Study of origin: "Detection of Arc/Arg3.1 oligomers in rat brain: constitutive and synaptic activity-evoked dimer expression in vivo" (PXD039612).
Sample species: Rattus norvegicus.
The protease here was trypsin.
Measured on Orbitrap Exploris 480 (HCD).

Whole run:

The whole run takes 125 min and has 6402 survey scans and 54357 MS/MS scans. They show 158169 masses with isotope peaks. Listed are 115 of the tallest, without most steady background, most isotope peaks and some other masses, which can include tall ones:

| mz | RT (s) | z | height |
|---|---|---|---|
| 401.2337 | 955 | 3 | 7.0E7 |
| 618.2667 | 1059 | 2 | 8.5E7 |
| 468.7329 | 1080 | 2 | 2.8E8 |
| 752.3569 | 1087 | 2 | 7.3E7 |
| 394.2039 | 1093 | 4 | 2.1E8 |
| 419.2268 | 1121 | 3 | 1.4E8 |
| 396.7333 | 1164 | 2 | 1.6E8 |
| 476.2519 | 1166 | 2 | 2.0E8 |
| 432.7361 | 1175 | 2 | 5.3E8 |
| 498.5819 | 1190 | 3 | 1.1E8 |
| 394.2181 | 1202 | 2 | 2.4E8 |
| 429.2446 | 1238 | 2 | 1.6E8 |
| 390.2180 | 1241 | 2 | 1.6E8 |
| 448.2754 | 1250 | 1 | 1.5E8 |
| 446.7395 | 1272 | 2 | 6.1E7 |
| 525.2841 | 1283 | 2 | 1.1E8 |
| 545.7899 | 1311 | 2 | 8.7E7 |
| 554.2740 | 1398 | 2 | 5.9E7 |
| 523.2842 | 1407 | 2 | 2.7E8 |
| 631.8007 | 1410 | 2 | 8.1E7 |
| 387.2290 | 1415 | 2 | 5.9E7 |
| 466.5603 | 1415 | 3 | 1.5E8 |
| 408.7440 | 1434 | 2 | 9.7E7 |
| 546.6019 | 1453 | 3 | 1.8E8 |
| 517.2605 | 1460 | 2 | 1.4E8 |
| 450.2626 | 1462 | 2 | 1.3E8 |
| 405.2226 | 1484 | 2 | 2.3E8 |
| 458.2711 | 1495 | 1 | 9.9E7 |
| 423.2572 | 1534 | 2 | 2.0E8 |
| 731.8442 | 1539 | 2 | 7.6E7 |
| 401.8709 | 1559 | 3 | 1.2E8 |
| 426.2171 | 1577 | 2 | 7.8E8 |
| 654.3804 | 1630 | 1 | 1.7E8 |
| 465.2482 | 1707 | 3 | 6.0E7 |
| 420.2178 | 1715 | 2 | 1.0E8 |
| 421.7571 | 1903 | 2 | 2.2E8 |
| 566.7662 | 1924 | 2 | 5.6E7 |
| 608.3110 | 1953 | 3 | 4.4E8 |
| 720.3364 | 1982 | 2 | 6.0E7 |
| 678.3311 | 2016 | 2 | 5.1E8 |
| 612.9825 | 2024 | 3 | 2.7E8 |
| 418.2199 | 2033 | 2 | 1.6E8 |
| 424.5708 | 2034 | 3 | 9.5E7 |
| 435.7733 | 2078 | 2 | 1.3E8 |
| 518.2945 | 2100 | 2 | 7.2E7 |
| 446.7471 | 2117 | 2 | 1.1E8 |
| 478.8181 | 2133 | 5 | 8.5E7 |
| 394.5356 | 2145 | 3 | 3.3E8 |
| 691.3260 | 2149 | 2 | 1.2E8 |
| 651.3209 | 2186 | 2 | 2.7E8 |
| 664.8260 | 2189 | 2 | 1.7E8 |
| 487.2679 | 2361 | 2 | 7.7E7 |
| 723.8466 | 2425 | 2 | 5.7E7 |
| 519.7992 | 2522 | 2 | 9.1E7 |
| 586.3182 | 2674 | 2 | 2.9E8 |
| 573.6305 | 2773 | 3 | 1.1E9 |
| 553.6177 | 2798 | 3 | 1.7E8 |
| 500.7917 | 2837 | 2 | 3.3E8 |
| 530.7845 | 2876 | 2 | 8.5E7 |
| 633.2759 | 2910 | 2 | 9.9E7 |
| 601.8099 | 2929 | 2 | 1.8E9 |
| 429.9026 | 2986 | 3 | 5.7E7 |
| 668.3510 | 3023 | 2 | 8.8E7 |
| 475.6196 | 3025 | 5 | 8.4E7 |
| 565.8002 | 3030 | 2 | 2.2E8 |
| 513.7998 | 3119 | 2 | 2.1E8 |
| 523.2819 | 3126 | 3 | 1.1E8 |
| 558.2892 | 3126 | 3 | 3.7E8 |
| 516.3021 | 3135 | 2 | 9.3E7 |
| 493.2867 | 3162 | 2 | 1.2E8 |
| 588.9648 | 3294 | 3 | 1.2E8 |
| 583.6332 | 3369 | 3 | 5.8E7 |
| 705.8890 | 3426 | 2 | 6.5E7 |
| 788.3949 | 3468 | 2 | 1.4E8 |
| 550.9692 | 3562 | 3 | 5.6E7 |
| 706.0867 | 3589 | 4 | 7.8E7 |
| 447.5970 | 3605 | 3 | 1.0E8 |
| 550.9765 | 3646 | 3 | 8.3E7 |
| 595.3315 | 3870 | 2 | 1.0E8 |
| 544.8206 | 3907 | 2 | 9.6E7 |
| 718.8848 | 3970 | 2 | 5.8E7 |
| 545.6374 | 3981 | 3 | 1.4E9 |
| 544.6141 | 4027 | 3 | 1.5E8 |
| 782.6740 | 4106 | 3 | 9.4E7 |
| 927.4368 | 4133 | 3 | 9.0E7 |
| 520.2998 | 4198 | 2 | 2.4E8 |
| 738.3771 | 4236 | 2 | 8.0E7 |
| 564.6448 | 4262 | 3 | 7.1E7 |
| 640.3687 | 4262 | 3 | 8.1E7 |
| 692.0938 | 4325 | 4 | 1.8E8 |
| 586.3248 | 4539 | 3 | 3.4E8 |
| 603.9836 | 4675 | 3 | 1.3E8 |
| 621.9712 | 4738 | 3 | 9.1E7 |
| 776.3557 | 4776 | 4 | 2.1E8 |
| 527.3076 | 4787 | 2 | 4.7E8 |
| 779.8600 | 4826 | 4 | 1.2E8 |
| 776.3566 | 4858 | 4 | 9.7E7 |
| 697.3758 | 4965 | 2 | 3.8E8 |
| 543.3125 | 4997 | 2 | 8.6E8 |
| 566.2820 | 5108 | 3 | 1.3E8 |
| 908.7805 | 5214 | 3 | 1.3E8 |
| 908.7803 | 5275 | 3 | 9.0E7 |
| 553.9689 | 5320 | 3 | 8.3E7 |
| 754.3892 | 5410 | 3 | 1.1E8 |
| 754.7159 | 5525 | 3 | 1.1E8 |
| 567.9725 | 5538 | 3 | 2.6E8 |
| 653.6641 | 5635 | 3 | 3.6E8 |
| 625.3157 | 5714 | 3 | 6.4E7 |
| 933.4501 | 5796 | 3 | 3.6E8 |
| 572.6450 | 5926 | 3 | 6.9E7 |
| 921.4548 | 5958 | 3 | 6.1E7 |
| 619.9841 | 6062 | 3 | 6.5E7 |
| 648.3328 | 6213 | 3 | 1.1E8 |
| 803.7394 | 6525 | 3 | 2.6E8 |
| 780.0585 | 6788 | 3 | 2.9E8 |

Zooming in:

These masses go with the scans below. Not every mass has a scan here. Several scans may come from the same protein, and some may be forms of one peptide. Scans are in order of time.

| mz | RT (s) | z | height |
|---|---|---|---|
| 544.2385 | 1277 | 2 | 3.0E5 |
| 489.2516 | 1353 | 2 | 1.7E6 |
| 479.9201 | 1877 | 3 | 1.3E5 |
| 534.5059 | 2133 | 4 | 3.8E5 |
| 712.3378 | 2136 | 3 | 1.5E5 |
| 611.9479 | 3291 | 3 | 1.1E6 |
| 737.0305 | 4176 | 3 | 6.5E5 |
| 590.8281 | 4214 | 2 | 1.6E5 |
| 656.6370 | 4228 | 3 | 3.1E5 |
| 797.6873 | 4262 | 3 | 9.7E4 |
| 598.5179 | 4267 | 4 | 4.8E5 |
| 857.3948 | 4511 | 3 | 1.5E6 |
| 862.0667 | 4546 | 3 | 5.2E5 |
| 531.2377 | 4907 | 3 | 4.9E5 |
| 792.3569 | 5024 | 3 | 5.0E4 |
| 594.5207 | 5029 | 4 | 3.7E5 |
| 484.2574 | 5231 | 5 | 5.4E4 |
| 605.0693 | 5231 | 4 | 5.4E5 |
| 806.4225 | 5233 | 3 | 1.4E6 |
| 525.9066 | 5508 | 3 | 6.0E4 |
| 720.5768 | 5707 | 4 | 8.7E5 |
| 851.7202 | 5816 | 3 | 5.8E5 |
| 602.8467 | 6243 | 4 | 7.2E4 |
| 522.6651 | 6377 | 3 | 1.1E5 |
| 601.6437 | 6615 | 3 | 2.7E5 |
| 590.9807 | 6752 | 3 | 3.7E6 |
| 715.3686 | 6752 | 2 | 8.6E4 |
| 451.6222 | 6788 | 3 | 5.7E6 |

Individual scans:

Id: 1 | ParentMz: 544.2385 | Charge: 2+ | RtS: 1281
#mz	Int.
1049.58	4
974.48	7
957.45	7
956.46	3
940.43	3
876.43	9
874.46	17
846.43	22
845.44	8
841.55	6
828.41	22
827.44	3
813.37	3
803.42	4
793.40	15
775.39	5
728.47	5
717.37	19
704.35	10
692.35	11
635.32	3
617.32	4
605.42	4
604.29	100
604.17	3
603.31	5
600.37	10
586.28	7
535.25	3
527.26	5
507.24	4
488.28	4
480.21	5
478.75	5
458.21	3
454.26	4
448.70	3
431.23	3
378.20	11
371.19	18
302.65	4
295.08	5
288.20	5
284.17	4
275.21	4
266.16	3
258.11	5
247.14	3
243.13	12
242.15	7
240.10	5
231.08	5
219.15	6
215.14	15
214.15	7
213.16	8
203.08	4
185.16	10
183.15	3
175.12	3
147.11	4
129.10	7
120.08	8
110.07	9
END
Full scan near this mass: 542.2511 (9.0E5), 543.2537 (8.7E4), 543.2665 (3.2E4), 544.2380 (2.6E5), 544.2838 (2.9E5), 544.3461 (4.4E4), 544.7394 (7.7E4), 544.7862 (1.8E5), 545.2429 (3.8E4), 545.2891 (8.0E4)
Annotated peaks:
147.11 y1 +K
284.17 y2 +H
431.23 y3 +F
635.32 y5 +GF
692.35 y6 +G
793.40 y7 +T
940.43 y8 +M[+15.9949]
295.08 b2 +M[+15.9949]M[+15.9949]
129.10 y1-H2O
266.16 y2-H2O
775.39 y7-H2O
876.43 y8-CH4SO
231.08 b2-CH4SO
110.07 H immonium
120.08 F immonium
Assignment: M[+15.9949]M[+15.9949]TGGFFHK (90%)

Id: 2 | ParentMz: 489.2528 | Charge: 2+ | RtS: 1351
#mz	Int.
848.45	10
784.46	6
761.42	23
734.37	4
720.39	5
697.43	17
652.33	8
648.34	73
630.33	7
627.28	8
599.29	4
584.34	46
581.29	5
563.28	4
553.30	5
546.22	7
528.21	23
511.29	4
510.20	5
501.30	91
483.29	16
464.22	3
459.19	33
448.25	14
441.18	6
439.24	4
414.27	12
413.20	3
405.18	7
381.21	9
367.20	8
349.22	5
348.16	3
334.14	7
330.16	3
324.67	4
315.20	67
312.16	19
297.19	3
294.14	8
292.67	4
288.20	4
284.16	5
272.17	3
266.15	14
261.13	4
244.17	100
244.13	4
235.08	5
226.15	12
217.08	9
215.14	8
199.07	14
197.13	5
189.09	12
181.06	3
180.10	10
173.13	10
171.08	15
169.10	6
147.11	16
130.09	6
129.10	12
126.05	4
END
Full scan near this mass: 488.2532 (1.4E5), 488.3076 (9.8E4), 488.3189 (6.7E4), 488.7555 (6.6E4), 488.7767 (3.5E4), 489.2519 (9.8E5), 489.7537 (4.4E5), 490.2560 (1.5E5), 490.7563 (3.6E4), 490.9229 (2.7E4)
Annotated peaks:
147.11 y1 +K
244.17 y2 +P
315.20 y3 +A
414.27 y4 +V
501.30 y5 +S
648.34 y6 +M[+15.9949]
324.67 y6++
761.42 y7 +L
381.21 y7++
848.45 y8 +S
217.08 b2 +ES
129.10 y1-H2O
130.09 y1-NH3
226.15 y2-H2O
297.19 y3-H2O
483.29 y5-H2O
584.34 y6-CH4SO
630.33 y6-H2O
292.67 y6-CH4SO++
697.43 y7-CH4SO
349.22 y7-CH4SO++
784.46 y8-CH4SO
199.07 b2-H2O
312.16 b3-H2O
413.20 b4-CH4SO
459.19 b4-H2O
546.22 b5-H2O
189.09 a2
169.10 internal AP
235.08 internal M[+15.9949]S
261.13 internal LM[+15.9949]
334.14 internal M[+15.9949]SV
348.16 internal SLM[+15.9949]
405.18 internal M[+15.9949]SVA
Assignment: ESLM[+15.9949]SVAPK (99%)

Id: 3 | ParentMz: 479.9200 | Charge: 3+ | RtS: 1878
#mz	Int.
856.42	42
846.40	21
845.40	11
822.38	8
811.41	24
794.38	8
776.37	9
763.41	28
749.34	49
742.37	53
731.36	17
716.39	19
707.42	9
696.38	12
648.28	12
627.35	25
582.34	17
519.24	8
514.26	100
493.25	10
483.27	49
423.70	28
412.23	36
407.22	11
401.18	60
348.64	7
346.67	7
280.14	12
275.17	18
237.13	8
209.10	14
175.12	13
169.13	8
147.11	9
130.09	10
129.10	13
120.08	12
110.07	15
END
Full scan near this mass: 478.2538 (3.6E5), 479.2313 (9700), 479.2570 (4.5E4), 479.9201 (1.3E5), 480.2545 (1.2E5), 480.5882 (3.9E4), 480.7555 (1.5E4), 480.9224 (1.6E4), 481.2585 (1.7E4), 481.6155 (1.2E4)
Annotated peaks:
147.11 y1 +K
275.17 y3 +AG
412.23 y4 +H
483.27 y5 +A
582.34 y6 +V
696.38 y7 +N
811.41 y8 +N[+0.9840]
401.18 b3 +RED
514.26 b4 +L
627.35 b5 +L
742.37 b6 +N[+0.9840]
856.42 b7 +N
129.10 y1-H2O
130.09 y1-NH3
794.38 y8-NH3
209.10 internal AH
280.14 internal AHA
110.07 H immonium
Assignment: REDLLN[+0.9840]NVAHAGK (98%)

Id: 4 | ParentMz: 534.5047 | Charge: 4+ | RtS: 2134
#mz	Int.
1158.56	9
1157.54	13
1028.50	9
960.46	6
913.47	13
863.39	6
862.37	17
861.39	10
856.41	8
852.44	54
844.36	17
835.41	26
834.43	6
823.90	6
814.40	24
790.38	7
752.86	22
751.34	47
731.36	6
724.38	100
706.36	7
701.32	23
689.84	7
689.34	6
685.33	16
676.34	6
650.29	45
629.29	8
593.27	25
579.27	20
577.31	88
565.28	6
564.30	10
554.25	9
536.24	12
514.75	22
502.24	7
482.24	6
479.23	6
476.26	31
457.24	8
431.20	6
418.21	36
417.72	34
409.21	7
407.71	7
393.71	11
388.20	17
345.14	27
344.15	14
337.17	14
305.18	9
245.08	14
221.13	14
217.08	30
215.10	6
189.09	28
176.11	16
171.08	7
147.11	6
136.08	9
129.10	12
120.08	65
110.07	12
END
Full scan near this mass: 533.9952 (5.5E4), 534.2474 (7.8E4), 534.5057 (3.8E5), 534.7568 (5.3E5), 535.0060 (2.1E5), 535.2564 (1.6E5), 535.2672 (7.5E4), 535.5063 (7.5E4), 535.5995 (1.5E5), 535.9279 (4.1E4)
Annotated peaks:
147.11 y1 +K
305.18 y3 +TG
479.23 y4 +C[+71.0371]
536.24 y5 +G
593.27 y6 +G
650.29 y7 +G
751.34 y8 +T
554.25 b5
701.32 b6 +F
814.40 b7 +L
407.71 b7++
913.47 b8 +V
457.24 b8++
1028.50 b9 +D
514.75 b9++
1157.54 b10 +E
579.27 b10++
129.10 y1-H2O
861.39 y9-H2O
862.37 y9-NH3
431.20 y9-H2O++
960.46 y10-H2O
344.15 internal VDE
110.07 H immonium
120.08 F immonium
Assignment: KHGC[+57.0215]AFLVDEVQTGGGC[+71.0371]TGK (90%)

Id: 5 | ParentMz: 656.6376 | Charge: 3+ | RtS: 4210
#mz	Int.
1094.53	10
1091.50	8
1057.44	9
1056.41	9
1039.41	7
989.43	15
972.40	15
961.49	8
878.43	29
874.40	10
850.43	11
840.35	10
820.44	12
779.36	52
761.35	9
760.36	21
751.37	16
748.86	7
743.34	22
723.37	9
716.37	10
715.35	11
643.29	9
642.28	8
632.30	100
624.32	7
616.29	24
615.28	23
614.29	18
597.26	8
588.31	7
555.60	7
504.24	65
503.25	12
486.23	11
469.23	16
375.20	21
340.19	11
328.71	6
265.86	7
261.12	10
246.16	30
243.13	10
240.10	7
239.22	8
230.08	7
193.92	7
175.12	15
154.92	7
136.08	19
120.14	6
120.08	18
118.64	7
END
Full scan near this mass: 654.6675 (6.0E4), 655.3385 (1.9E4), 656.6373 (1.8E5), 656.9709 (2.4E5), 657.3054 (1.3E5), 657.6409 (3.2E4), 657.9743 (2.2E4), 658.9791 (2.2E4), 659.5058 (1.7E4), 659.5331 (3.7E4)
Annotated peaks:
175.12 y1 +R
246.16 y2 +A
375.20 y3 +E
504.24 y4 +E
760.36 y6 +QQ
874.40 y7 +N
989.43 y8 +D
261.12 b2 +YP
503.25 b4 +LE
632.30 b5 +E
779.36 b6 +F
878.43 b7 +V
486.23 y4-H2O
615.28 y5-NH3
743.34 y6-NH3
972.40 y8-NH3
614.29 b5-H2O
761.35 b6-H2O
751.37 a6
850.43 a7
230.08 internal DN
243.13 internal LE
340.19 internal PLE
469.23 internal PLEE
616.29 internal PLEEF
120.08 F immonium
136.08 Y immonium
Assignment: YPLEEFVTDNQQEEAR (99%)

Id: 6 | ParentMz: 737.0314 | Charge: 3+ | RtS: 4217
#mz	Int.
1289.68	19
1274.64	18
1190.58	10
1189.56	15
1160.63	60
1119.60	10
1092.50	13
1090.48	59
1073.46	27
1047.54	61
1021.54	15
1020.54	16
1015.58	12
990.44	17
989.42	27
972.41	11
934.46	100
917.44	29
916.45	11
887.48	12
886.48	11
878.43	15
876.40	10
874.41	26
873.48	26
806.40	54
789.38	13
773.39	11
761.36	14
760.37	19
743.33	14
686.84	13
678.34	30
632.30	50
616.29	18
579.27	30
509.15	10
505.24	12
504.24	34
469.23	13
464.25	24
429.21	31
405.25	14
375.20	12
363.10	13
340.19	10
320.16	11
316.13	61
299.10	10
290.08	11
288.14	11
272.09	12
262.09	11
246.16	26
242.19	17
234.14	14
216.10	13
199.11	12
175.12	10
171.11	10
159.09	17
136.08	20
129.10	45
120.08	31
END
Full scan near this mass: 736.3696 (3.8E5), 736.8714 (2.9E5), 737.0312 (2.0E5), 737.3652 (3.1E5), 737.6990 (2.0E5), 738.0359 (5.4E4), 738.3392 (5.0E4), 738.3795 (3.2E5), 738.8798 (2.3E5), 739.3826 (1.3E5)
Compared with scan 5, the neutral mass is about 241.18 Da heavier. Shared peaks include that scan's y1, y2, y3, y4, y6, y7 and y8. Shifted by that mass: that scan's b5 to 873.48 (b7 here), b6 to 1020.54 (b8 here), b7 to 1119.60 (b9 here).
Annotated peaks:
175.12 y1 +R
246.16 y2 +A
375.20 y3 +E
504.24 y4 +E
632.30 y5 +Q
760.37 y6 +Q
874.41 y7 +N
989.42 y8 +D
1090.48 y9 +T
1189.56 y10 +V
242.19 b2 +LK
405.25 b3 +Y
873.48 b7
1020.54 b8 +F
1119.60 b9 +V
743.33 y6-NH3
972.41 y8-NH3
1073.46 y9-NH3
340.19 internal PLE
469.23 internal PLEE
120.08 F immonium
136.08 Y immonium
Assignment: LKYPLEEFVTDNQQEEAR (99%)

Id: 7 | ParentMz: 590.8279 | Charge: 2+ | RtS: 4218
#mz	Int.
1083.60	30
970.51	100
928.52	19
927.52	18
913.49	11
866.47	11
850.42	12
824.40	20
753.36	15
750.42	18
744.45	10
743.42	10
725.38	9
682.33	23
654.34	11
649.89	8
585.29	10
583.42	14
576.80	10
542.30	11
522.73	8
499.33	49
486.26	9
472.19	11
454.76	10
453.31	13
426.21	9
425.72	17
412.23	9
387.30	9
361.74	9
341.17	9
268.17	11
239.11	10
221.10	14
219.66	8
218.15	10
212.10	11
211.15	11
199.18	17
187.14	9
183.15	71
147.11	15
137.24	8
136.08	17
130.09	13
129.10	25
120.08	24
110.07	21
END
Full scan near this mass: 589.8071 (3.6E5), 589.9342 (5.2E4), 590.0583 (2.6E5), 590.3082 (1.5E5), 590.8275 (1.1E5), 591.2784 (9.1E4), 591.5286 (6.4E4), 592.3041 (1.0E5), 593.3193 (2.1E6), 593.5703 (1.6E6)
Annotated peaks:
147.11 y1 +K
218.15 y2 +A
499.33 y5 +PAL
750.42 y7 +NH
913.49 y8 +Y
970.51 y9 +G
1083.60 y10 +I
542.30 y10++
211.15 b2 +PI
268.17 b3 +G
682.33 b6 +YNH
850.42 b8 +PA
425.72 b8++
129.10 y1-H2O
130.09 y1-NH3
183.15 a2
472.19 internal GYNH
110.07 H immonium
136.08 Y immonium
Assignment: PIGYNHPALAK (99%)

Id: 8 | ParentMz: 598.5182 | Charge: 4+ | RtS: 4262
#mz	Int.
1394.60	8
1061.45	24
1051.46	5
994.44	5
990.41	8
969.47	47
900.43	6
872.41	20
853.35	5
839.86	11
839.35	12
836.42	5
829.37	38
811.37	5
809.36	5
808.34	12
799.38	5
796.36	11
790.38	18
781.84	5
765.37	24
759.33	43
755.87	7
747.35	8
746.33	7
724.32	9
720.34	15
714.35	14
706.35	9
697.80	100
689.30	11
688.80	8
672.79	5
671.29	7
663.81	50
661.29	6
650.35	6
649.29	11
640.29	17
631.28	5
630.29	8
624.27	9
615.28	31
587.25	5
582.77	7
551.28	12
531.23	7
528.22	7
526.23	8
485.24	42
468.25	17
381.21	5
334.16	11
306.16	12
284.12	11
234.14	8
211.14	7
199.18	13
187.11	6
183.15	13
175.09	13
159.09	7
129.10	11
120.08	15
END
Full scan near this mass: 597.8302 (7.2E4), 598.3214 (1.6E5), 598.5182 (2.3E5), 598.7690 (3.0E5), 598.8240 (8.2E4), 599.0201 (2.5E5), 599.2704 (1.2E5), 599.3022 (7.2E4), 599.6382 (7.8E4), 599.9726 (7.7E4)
Annotated peaks:
234.14 y2 +SK
381.21 y3 +F
468.25 y4 +S
615.28 y5 +M[+15.9949]
714.35 y6 +V
829.37 y7 +D
900.43 y8 +A
334.16 b2 +FW
671.29 b5 +AHE
808.34 b6 +H
994.44 b7 +W
1051.46 b8 +G
526.23 b8++
582.77 b9++ +L
640.29 b10++ +D
1394.60 b11 +D
697.80 b11++
746.33 b12++ +P
781.84 b13++ +A
839.35 b14++ +D
129.10 y1-H2O
551.28 y5-CH4SO
650.35 y6-CH4SO
765.37 y7-CH4SO
811.37 y7-H2O
836.42 y8-CH4SO
631.28 b10-H2O++
688.80 b11-H2O++
306.16 a2
284.12 internal DPA
120.08 F immonium
159.09 W immonium
689.30 b11-H2O++ isotope
Assignment: FWAHEHWGLDDPADVM[+15.9949]SFSK (99%)

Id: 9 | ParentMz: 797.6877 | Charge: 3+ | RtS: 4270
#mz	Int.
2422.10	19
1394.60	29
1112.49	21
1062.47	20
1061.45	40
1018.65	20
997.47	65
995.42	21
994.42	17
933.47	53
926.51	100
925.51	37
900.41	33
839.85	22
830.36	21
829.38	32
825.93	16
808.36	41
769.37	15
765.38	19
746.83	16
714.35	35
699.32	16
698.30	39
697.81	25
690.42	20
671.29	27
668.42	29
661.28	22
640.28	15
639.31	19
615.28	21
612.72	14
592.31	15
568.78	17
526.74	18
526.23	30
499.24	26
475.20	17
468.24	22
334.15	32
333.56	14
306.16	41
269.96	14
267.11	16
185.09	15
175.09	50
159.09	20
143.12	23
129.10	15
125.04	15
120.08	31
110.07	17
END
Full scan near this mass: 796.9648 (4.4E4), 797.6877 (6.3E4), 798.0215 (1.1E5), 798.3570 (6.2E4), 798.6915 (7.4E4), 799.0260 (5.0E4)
Same neutral mass as scan 8, at another charge and at about the same time. Shared peaks include that scan's b10++, b11, b11++, y4, y5, y6, y7 and y8.
Annotated peaks:
468.24 y4
615.28 y5 +M[+15.9949]
714.35 y6 +V
829.38 y7 +D
900.41 y8 +A
997.47 y9 +P
499.24 y9++
1112.49 y10 +D
699.32 y13++ +GLD
334.15 b2 +FW
671.29 b5 +AHE
808.36 b6 +H
994.42 b7 +W
526.23 b8++ +G
640.28 b10++ +LD
1394.60 b11 +D
697.81 b11++
129.10 y1-H2O
765.38 y7-CH4SO
933.47 y9-CH4SO
830.36 b14-H2O++
306.16 a2
475.20 internal AHEH
110.07 H immonium
120.08 F immonium
159.09 W immonium
Assignment: FWAHEHWGLDDPADVM[+15.9949]SFSK (99%)

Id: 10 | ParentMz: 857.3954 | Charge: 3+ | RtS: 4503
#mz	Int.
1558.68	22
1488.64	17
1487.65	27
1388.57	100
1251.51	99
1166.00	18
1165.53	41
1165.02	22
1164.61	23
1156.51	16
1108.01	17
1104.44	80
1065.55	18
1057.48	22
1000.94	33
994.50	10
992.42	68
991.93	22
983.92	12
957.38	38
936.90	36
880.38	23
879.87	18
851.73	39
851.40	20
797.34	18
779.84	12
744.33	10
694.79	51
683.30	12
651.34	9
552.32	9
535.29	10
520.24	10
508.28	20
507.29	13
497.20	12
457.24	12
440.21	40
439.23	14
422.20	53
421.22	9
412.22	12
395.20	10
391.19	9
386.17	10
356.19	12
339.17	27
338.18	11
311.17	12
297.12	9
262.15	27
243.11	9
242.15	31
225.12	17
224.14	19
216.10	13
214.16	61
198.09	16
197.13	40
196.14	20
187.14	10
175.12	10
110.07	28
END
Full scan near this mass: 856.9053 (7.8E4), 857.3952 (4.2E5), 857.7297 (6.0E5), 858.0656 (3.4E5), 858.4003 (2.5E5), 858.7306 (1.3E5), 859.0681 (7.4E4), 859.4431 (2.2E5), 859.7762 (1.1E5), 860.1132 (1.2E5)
Annotated peaks:
175.12 y1 +R
262.15 y2 +S
391.19 y3 +E
520.24 y4 +E
683.30 y5 +Y
797.34 y6 +N
957.38 y7 +C[+57.0215]
1104.44 y8 +F
1251.51 y9 +F
1388.57 y10 +H
694.79 y10++
1487.65 y11 +V
744.33 y11++
1558.68 y12 +A
779.84 y12++
879.87 y14++ +AE
936.90 y15++ +N
1000.94 y16++ +Q
1057.48 y17++ +I
1108.01 y18++ +T
1165.02 y19++ +N
242.15 b2 +QL
356.19 b3 +N
457.24 b4 +T
991.93 y16-H2O++
992.42 y16-NH3++
1156.51 y19-NH3++
224.14 b2-H2O
225.12 b2-NH3
338.18 b3-H2O
339.17 b3-NH3
439.23 b4-H2O
440.21 b4-NH3
552.32 b5-H2O
994.50 b9-H2O
1164.61 b11-H2O
651.34 b12-H2O++
214.16 a2
851.40 prec-H2O+++
851.73 prec-NH3+++
198.09 internal NT-H2O
216.10 internal NT
243.11 internal QN
386.17 internal NAEA
110.07 H immonium
880.38 y14++ isotope
1165.53 y19++ isotope
Assignment: QLNTIQNAEAVHFFC[+57.0215]NYEESR (99%)

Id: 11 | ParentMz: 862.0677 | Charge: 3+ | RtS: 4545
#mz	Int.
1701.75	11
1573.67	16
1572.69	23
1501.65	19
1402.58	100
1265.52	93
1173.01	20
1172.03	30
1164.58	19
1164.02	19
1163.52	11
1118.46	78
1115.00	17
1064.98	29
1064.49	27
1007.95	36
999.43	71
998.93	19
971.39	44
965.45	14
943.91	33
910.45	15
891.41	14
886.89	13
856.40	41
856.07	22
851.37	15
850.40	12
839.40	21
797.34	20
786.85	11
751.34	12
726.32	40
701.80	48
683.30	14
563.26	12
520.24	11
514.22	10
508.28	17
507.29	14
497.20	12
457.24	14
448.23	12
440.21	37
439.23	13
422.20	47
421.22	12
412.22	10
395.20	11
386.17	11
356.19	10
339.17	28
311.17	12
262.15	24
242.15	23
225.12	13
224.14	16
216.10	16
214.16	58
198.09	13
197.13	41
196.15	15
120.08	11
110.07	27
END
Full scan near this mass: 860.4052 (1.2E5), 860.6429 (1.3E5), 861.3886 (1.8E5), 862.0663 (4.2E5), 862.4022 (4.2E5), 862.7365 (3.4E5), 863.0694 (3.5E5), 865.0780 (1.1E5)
Against scan 10, this peptide measures about 14.02 Da heavier. The peaks in common include scan 10's b2, b3, b4, y2, y4, y5 and y6. Moved by the same mass, divided by the ion's charge: scan 10's y7 to 971.39, y8 to 1118.46, y9 to 1265.52, y10 to 1402.58, y10++ to 701.80.
Annotated peaks:
262.15 y2 +SR
520.24 y4 +EE
683.30 y5 +Y
797.34 y6 +N
971.39 y7 +C[+71.0371]
1118.46 y8 +F
1265.52 y9 +F
1402.58 y10 +H
701.80 y10++
1501.65 y11 +V
751.34 y11++
1572.69 y12 +A
786.85 y12++
1701.75 y13 +E
851.37 y13++
886.89 y14++ +A
943.91 y15++ +N
1007.95 y16++ +Q
1064.49 y17++ +I
1115.00 y18++ +T
1172.03 y19++ +N
242.15 b2 +QL
356.19 b3 +N
457.24 b4 +T
998.93 y16-H2O++
999.43 y16-NH3++
1163.52 y19-NH3++
224.14 b2-H2O
225.12 b2-NH3
339.17 b3-NH3
439.23 b4-H2O
440.21 b4-NH3
214.16 a2
856.07 prec-H2O+++
856.40 prec-NH3+++
198.09 internal NT-H2O
216.10 internal NT
386.17 internal NAEA
110.07 H immonium
120.08 F immonium
1164.02 y19-NH3++ isotope
Assignment: QLNTIQNAEAVHFFC[+71.0371]NYEESR (90%)

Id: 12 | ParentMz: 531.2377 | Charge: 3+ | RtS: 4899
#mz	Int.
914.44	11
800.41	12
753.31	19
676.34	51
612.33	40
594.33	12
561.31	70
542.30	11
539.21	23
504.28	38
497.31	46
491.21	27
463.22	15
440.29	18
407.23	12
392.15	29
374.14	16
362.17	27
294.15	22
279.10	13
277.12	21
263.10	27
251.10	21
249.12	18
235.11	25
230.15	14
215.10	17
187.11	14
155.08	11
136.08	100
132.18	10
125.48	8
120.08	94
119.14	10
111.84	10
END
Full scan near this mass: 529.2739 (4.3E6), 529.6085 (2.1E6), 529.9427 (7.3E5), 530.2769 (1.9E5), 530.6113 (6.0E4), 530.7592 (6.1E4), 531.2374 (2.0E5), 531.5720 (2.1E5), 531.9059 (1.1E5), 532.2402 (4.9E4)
Annotated peaks:
294.15 y2 +M[+15.9949]K
407.23 y3 +L
504.28 y4 +P
561.31 y5 +G
676.34 y6 +D
215.10 b2 +VD
362.17 b3 +F
491.21 b4 +E
753.31 b6 +FD
230.15 y2-CH4SO
277.12 y2-NH3
440.29 y4-CH4SO
497.31 y5-CH4SO
612.33 y6-CH4SO
187.11 a2
155.08 internal GP
235.11 internal DF-CO
251.10 internal DY-CO
263.10 internal DF
279.10 internal DY
374.14 internal DFE-H2O
392.15 internal DFE
539.21 internal DFEF
120.08 F immonium
136.08 Y immonium
Assignment: VDFEFDYDGPLM[+15.9949]K (99%)

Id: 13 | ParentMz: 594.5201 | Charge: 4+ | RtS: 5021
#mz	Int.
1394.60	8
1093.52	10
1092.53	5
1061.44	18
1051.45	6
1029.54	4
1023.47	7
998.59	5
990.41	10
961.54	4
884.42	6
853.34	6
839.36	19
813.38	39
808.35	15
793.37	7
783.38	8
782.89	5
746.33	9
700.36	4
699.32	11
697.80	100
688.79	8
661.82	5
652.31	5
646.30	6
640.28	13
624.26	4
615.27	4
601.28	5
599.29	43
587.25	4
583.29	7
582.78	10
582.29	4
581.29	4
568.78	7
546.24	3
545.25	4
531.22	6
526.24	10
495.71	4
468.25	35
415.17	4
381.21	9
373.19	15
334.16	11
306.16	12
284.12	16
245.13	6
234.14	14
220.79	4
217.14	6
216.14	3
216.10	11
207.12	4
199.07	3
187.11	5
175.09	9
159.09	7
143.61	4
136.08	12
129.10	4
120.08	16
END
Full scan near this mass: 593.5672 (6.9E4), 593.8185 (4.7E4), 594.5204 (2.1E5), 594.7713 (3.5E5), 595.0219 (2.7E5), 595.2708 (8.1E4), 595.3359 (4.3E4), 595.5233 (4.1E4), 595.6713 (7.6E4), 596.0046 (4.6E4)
Relative to scan 9, this peptide measures about 15.99 Da lighter. Recurring here: scan 9's b2, b6, b8++, b10++, b11, b11++ and y4. Shifted by that mass: that scan's y5 to 599.29, y7 to 813.38, y8 to 884.42.
Annotated peaks:
234.14 y2 +SK
381.21 y3 +F
468.25 y4 +S
599.29 y5 +M
813.38 y7 +DV
884.42 y8 +A
334.16 b2 +FW
808.35 b6
1051.45 b8 +WG
526.24 b8++
582.78 b9++ +L
640.28 b10++ +D
1394.60 b11 +D
697.80 b11++
746.33 b12++ +P
839.36 b14++ +AD
129.10 y1-H2O
216.14 y2-H2O
581.29 y5-H2O
688.79 b11-H2O++
306.16 a2
284.12 internal DPA
120.08 F immonium
159.09 W immonium
Assignment: FWAHEHWGLDDPADVMSFSK (99%)

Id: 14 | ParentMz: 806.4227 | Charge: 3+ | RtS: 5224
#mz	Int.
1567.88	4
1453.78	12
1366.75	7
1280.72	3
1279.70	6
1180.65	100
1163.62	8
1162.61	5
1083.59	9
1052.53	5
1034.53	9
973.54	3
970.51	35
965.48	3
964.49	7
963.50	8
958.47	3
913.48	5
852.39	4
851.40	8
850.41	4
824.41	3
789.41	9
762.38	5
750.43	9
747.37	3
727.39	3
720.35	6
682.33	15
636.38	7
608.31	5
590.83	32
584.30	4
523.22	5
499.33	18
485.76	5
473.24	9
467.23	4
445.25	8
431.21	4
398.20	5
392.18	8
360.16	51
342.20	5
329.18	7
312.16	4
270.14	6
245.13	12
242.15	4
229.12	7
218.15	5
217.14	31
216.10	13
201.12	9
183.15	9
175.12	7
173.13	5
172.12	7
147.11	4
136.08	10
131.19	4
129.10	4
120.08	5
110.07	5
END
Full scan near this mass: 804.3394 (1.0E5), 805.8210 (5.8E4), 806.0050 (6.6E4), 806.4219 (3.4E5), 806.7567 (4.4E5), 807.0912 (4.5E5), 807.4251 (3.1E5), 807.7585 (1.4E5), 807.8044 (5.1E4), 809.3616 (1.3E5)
Relative to scan 7, this peptide measures about 1236.61 Da heavier. Shared peaks include that scan's y1, y2, y5, y7, y8, y9 and y10.
Annotated peaks:
147.11 y1 +K
218.15 y2 +A
499.33 y5 +PAL
636.38 y6 +H
750.43 y7 +N
913.48 y8 +Y
970.51 y9 +G
485.76 y9++
1083.59 y10 +I
1180.65 y11 +P
590.83 y11++
1279.70 y12 +V
1366.75 y13 +S
1453.78 y14 +S
727.39 y14++
245.13 b2 +ML
360.16 b3 +D
473.24 b4 +L
851.40 b7 +YSQ
964.49 b8 +I
129.10 y1-H2O
201.12 y2-NH3
1163.62 y11-NH3
217.14 a2
445.25 a4
216.10 internal SQ
229.12 internal LD
242.15 internal QI
329.18 internal SQI
342.20 internal LDL
392.18 internal DLY
682.33 internal PIGYNH
110.07 H immonium
136.08 Y immonium
Assignment: MLDLYSQISSVPIGYNHPALAK (99%)

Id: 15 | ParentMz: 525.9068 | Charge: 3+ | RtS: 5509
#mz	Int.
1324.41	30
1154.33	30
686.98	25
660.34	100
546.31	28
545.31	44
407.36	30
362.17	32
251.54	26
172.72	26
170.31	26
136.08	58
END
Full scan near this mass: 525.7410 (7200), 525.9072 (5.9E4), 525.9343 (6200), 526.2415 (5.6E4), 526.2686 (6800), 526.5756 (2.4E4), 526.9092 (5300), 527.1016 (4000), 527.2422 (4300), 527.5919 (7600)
Against scan 12, this peptide measures about 15.99 Da lighter. The peaks in common include that scan's b3. Shifted by that mass: that scan's y5 to 545.31, y6 to 660.34.
Annotated peaks:
545.31 y5
660.34 y6 +D
362.17 b3 +VDF
136.08 Y immonium
Assignment: VDFEFDYDGPLMK (90%)

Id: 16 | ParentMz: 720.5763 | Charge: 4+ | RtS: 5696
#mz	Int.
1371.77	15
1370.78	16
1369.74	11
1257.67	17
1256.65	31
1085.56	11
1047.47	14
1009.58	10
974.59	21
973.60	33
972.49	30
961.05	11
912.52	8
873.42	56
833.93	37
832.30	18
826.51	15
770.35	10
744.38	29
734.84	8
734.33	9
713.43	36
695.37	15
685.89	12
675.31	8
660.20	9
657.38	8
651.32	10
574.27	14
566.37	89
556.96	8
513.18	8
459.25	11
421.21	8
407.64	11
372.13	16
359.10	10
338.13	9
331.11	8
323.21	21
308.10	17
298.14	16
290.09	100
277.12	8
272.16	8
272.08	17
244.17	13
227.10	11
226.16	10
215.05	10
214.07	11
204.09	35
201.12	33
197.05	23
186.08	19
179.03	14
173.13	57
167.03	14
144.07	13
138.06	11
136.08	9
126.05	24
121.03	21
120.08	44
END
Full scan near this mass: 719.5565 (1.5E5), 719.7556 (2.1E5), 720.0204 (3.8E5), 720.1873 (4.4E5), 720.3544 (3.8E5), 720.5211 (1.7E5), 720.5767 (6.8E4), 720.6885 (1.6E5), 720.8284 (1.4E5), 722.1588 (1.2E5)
Annotated peaks: nothing assigned
Assignment: no reliable match

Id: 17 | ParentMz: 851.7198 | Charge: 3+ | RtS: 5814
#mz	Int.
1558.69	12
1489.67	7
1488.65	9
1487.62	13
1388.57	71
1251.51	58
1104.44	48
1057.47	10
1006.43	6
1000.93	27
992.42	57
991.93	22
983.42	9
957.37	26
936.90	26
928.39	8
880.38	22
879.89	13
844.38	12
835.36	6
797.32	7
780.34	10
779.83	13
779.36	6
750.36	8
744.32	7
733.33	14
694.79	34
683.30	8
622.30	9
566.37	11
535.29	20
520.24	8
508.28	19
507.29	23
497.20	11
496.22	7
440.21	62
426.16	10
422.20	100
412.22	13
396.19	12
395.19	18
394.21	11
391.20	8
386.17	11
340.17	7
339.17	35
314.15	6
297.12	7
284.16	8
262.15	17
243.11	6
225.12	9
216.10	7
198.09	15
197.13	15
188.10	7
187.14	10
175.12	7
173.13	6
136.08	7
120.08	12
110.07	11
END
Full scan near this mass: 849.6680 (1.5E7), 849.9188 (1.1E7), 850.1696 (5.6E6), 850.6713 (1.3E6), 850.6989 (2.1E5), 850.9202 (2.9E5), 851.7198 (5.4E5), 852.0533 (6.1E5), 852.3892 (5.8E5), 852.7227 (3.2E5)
Compared with scan 10, the neutral mass is about 17.03 Da lighter. Recurring here: scan 10's y10++, y11++, y12, y12++, y14++, y15++, y16++ and y17++. Moved by the same mass: that scan's b2 to 225.12, b3 to 339.17, b4 to 440.21.
Annotated peaks:
175.12 y1 +R
262.15 y2 +S
391.20 y3 +E
520.24 y4 +E
683.30 y5 +Y
957.37 y7 +C[+57.0215]N
1104.44 y8 +F
1251.51 y9 +F
1388.57 y10 +H
694.79 y10++
1487.62 y11 +V
744.32 y11++
1558.69 y12 +A
779.83 y12++
879.89 y14++ +AE
936.90 y15++ +N
1000.93 y16++ +Q
1057.47 y17++ +I
225.12 b2 +[-17.0265]-QL
339.17 b3 +N
440.21 b4 +T
835.36 y13-H2O++
928.39 y15-NH3++
991.93 y16-H2O++
992.42 y16-NH3++
422.20 b4-H2O
535.29 b5-H2O
197.13 a2
412.22 a4
188.10 internal NT-CO
198.09 internal NT-H2O
216.10 internal NT
243.11 internal QN
314.15 internal QNA
386.17 internal NAEA
110.07 H immonium
120.08 F immonium
136.08 Y immonium
880.38 y14++ isotope
Assignment: [-17.0265]-QLNTIQNAEAVHFFC[+57.0215]NYEESR (99%)

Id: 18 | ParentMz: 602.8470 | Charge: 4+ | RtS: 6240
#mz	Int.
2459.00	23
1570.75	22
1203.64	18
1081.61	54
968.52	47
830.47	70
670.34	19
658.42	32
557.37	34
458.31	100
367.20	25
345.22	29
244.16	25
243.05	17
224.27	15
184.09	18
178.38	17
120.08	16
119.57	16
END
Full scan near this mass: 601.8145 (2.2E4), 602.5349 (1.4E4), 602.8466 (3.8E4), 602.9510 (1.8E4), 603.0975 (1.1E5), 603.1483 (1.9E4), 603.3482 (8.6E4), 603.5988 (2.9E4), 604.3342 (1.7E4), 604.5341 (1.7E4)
Annotated peaks:
345.22 y3 +VAR
458.31 y4 +L
557.37 y5 +V
658.42 y6 +T
830.47 y8 +GD
968.52 b8
1081.61 b9 +L
120.08 F immonium
Assignment: DKHLVIDFLPSVTLGDTVLVAR (90%)

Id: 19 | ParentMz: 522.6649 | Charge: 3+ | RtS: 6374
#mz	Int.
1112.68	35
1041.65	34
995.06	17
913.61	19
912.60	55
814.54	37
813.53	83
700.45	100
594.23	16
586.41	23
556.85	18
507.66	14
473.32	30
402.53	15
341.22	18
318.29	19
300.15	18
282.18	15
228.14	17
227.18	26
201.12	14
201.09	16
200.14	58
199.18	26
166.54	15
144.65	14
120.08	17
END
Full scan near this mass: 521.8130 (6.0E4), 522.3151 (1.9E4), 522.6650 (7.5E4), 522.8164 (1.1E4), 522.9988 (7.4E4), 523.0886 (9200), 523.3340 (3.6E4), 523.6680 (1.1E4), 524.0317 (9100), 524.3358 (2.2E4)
Annotated peaks:
473.32 y3 +IK[+57.0215]R
586.41 y4 +I
700.45 y5 +N
813.53 y6 +I
912.60 y7 +V
1041.65 y8 +E
1112.68 y9 +A
556.85 y9++
228.14 b2 +NL
341.22 b3 +L
200.14 a2
199.18 internal LL-CO
201.09 internal AE
227.18 internal LL
Assignment: NLLLAEVINIIK[+57.0215]R (70%)

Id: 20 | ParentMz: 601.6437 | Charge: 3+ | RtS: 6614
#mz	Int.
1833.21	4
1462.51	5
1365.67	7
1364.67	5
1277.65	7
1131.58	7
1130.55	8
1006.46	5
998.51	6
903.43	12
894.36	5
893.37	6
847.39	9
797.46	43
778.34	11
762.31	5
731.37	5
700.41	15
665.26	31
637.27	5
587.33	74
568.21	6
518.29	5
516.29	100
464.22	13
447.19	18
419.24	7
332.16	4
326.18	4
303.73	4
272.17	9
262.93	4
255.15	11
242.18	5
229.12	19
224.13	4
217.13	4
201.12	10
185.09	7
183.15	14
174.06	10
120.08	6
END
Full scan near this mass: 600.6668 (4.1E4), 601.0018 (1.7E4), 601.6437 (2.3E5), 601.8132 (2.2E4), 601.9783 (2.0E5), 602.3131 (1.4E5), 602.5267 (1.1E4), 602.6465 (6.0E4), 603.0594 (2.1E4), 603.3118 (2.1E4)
Annotated peaks:
272.17 y2 +PR
419.24 y3 +F
516.29 y4 +P
587.33 y5 +A
700.41 y6 +I
797.46 y7 +P
1130.55 y9 +DW[+31.9898]
1277.65 y10 +F
1364.67 y11 +S
731.37 y12++ +P
229.12 b2 +ID
1006.46 b8
255.15 y2-NH3
998.51 y8-NH3
201.12 a2
185.09 internal PS
332.16 internal PSF
447.19 internal PSFD
568.21 internal SFDW[+31.9898]
665.26 internal PSFDW[+31.9898]
762.31 internal PSFDW[+31.9898]P
120.08 F immonium
1365.67 y11 isotope
Assignment: IDIPSFDW[+31.9898]PIAPFPR (90%)

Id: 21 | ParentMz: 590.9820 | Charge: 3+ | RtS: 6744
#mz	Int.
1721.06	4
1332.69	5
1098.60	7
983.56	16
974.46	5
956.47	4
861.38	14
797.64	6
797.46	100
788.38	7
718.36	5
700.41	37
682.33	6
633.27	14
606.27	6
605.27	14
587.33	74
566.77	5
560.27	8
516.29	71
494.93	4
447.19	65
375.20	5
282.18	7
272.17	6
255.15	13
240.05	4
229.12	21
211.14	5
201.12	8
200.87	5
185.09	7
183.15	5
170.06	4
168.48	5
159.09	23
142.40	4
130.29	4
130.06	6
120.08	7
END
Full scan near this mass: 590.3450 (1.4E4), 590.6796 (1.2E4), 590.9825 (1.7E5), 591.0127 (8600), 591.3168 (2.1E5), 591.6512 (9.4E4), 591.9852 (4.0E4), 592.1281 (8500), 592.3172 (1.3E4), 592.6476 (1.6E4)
Against scan 20, the neutral mass is about 31.99 Da lighter. Shared peaks include scan 20's b2, y2, y4, y5, y6 and y7. Shifted by that mass: that scan's b8 to 974.46, y11 to 1332.69.
Annotated peaks:
272.17 y2 +PR
516.29 y4 +PF
587.33 y5 +A
700.41 y6 +I
797.46 y7 +P
983.56 y8 +W
1332.69 y11 +SFD
229.12 b2 +ID
788.38 b7
974.46 b8 +W
255.15 y2-NH3
201.12 a2
183.15 internal IP-CO
185.09 internal PS
211.14 internal IP
282.18 internal PIA
447.19 internal PSFD
633.27 internal PSFDW
120.08 F immonium
159.09 W immonium
Assignment: IDIPSFDWPIAPFPR (90%)

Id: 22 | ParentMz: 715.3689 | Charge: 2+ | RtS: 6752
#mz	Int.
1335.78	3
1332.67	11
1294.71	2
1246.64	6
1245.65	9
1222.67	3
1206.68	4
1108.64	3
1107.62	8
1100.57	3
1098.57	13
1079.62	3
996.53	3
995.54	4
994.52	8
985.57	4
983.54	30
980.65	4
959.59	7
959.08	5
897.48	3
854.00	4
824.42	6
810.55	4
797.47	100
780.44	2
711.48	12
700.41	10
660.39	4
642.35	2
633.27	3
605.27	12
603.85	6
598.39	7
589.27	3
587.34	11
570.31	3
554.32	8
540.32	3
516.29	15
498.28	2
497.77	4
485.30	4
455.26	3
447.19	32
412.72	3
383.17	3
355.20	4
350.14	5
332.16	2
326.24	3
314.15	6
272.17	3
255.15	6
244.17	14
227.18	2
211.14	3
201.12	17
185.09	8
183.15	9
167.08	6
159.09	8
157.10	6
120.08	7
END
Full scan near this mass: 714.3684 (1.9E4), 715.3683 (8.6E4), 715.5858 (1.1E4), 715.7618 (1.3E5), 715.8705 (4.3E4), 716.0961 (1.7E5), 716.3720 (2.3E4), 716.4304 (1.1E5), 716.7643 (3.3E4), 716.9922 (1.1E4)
Against scan 21, the neutral mass is about 341.20 Da lighter. The two peak together, so the shorter may have broken off the longer in the ion source. Shared peaks include scan 21's y2, y4, y5, y6, y7, y8 and y11. Shifted by that mass: that scan's b7 to 447.19 (b4 here), b8 to 633.27 (b5 here).
Annotated peaks:
272.17 y2 +PR
516.29 y4 +PF
587.34 y5 +A
700.41 y6 +I
797.47 y7 +P
983.54 y8 +W
1098.57 y9 +D
1245.65 y10 +F
1332.67 y11 +S
185.09 b2 +PS
332.16 b3 +F
447.19 b4 +D
633.27 b5 +W
255.15 y2-NH3
498.28 y4-H2O
570.31 y5-NH3
780.44 y7-NH3
167.08 b2-H2O
314.15 b3-H2O
157.10 a2
605.27 a5
183.15 internal PI-CO
211.14 internal PI
350.14 internal SFD
120.08 F immonium
159.09 W immonium
Assignment: PSFDWPIAPFPR (99%)

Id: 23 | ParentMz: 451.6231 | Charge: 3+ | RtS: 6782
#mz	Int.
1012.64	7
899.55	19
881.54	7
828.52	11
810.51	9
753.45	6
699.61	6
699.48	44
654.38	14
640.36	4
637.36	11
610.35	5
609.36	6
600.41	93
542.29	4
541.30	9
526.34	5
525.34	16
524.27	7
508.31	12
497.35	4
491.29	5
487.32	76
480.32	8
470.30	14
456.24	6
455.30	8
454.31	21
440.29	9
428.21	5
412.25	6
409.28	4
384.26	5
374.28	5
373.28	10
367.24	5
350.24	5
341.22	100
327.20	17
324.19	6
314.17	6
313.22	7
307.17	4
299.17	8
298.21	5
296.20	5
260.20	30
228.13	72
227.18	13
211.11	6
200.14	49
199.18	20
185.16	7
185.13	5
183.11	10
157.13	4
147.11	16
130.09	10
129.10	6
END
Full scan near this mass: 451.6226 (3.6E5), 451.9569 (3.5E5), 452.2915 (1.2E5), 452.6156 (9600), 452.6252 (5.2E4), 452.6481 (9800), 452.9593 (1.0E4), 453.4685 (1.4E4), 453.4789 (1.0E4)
Annotated peaks:
147.11 y1 +K
260.20 y2 +I
373.28 y3 +I
487.32 y4 +N
600.41 y5 +I
699.48 y6 +V
350.24 y6++
828.52 y7 +E
899.55 y8 +A
1012.64 y9 +L
228.13 b2 +NL
341.22 b3 +L
454.31 b4 +L
525.34 b5 +A
654.38 b6 +E
753.45 b7 +V
129.10 y1-H2O
130.09 y1-NH3
470.30 y4-NH3
810.51 y7-H2O
881.54 y8-H2O
211.11 b2-NH3
324.19 b3-NH3
508.31 b5-NH3
637.36 b6-NH3
200.14 a2
313.22 a3
497.35 a5
157.13 internal LA-CO
185.13 internal LA
199.18 internal LL-CO
227.18 internal LL
298.21 internal LLA
314.17 internal LAE
327.20 internal VIN
440.29 internal VINI
Assignment: NLLLAEVINIIK (99%)

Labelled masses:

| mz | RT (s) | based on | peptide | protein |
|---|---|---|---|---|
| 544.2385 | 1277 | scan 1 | M[+15.9949]M[+15.9949]TGGFFHK | Abat |
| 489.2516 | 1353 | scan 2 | ESLM[+15.9949]SVAPK | Abat |
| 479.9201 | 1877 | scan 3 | REDLLN[+0.9840]NVAHAGK | Abat |
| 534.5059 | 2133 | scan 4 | KHGC[+57.0215]AFLVDEVQTGGGC[+71.0371]TGK | Abat |
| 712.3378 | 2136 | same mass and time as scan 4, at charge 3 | KHGC[+57.0215]AFLVDEVQTGGGC[+71.0371]TGK | Abat |
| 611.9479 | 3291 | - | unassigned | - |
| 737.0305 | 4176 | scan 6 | LKYPLEEFVTDNQQEEAR | Abat |
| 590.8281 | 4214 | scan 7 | PIGYNHPALAK | Abat |
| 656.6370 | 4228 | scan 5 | YPLEEFVTDNQQEEAR | Abat |
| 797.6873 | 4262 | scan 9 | FWAHEHWGLDDPADVM[+15.9949]SFSK | Abat |
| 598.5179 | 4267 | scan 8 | FWAHEHWGLDDPADVM[+15.9949]SFSK | Abat |
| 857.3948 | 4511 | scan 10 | QLNTIQNAEAVHFFC[+57.0215]NYEESR | Abat |
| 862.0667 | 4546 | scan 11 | QLNTIQNAEAVHFFC[+71.0371]NYEESR | Abat |
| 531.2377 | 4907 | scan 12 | VDFEFDYDGPLM[+15.9949]K | Abat |
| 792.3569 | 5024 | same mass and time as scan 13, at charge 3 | FWAHEHWGLDDPADVMSFSK | Abat |
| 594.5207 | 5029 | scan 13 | FWAHEHWGLDDPADVMSFSK | Abat |
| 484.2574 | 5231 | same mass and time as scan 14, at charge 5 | MLDLYSQISSVPIGYNHPALAK | Abat |
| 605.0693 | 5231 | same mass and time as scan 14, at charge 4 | MLDLYSQISSVPIGYNHPALAK | Abat |
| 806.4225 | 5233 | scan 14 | MLDLYSQISSVPIGYNHPALAK | Abat |
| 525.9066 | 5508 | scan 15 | VDFEFDYDGPLMK | Abat |
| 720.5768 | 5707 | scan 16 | unassigned | - |
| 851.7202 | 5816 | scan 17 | [-17.0265]-QLNTIQNAEAVHFFC[+57.0215]NYEESR | Abat |
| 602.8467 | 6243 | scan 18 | DKHLVIDFLPSVTLGDTVLVAR | Mief1 |
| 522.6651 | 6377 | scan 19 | NLLLAEVINIIK[+57.0215]R (uncertain) | Abat, if the peptide is right |
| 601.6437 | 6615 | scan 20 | IDIPSFDW[+31.9898]PIAPFPR | Abat |
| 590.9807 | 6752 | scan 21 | IDIPSFDWPIAPFPR | Abat |
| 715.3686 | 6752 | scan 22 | PSFDWPIAPFPR | Abat |
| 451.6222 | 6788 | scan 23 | NLLLAEVINIIK | Abat |

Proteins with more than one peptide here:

- Scans 1, 2, 3, 4, 5, 6, 7, 8, 9, 10, 11, 12, 13, 14, 15, 17, 20, 21, 22 and 23: 14 peptides of 4-aminobutyrate aminotransferase, mitochondrial (Abat, P50554). These scans cover residues 35-47, 61-81, 93-114, 145-153, 236-268, 318-357, 359-367 and 389-413 of its 500 residues. Scan 19 may belong here too.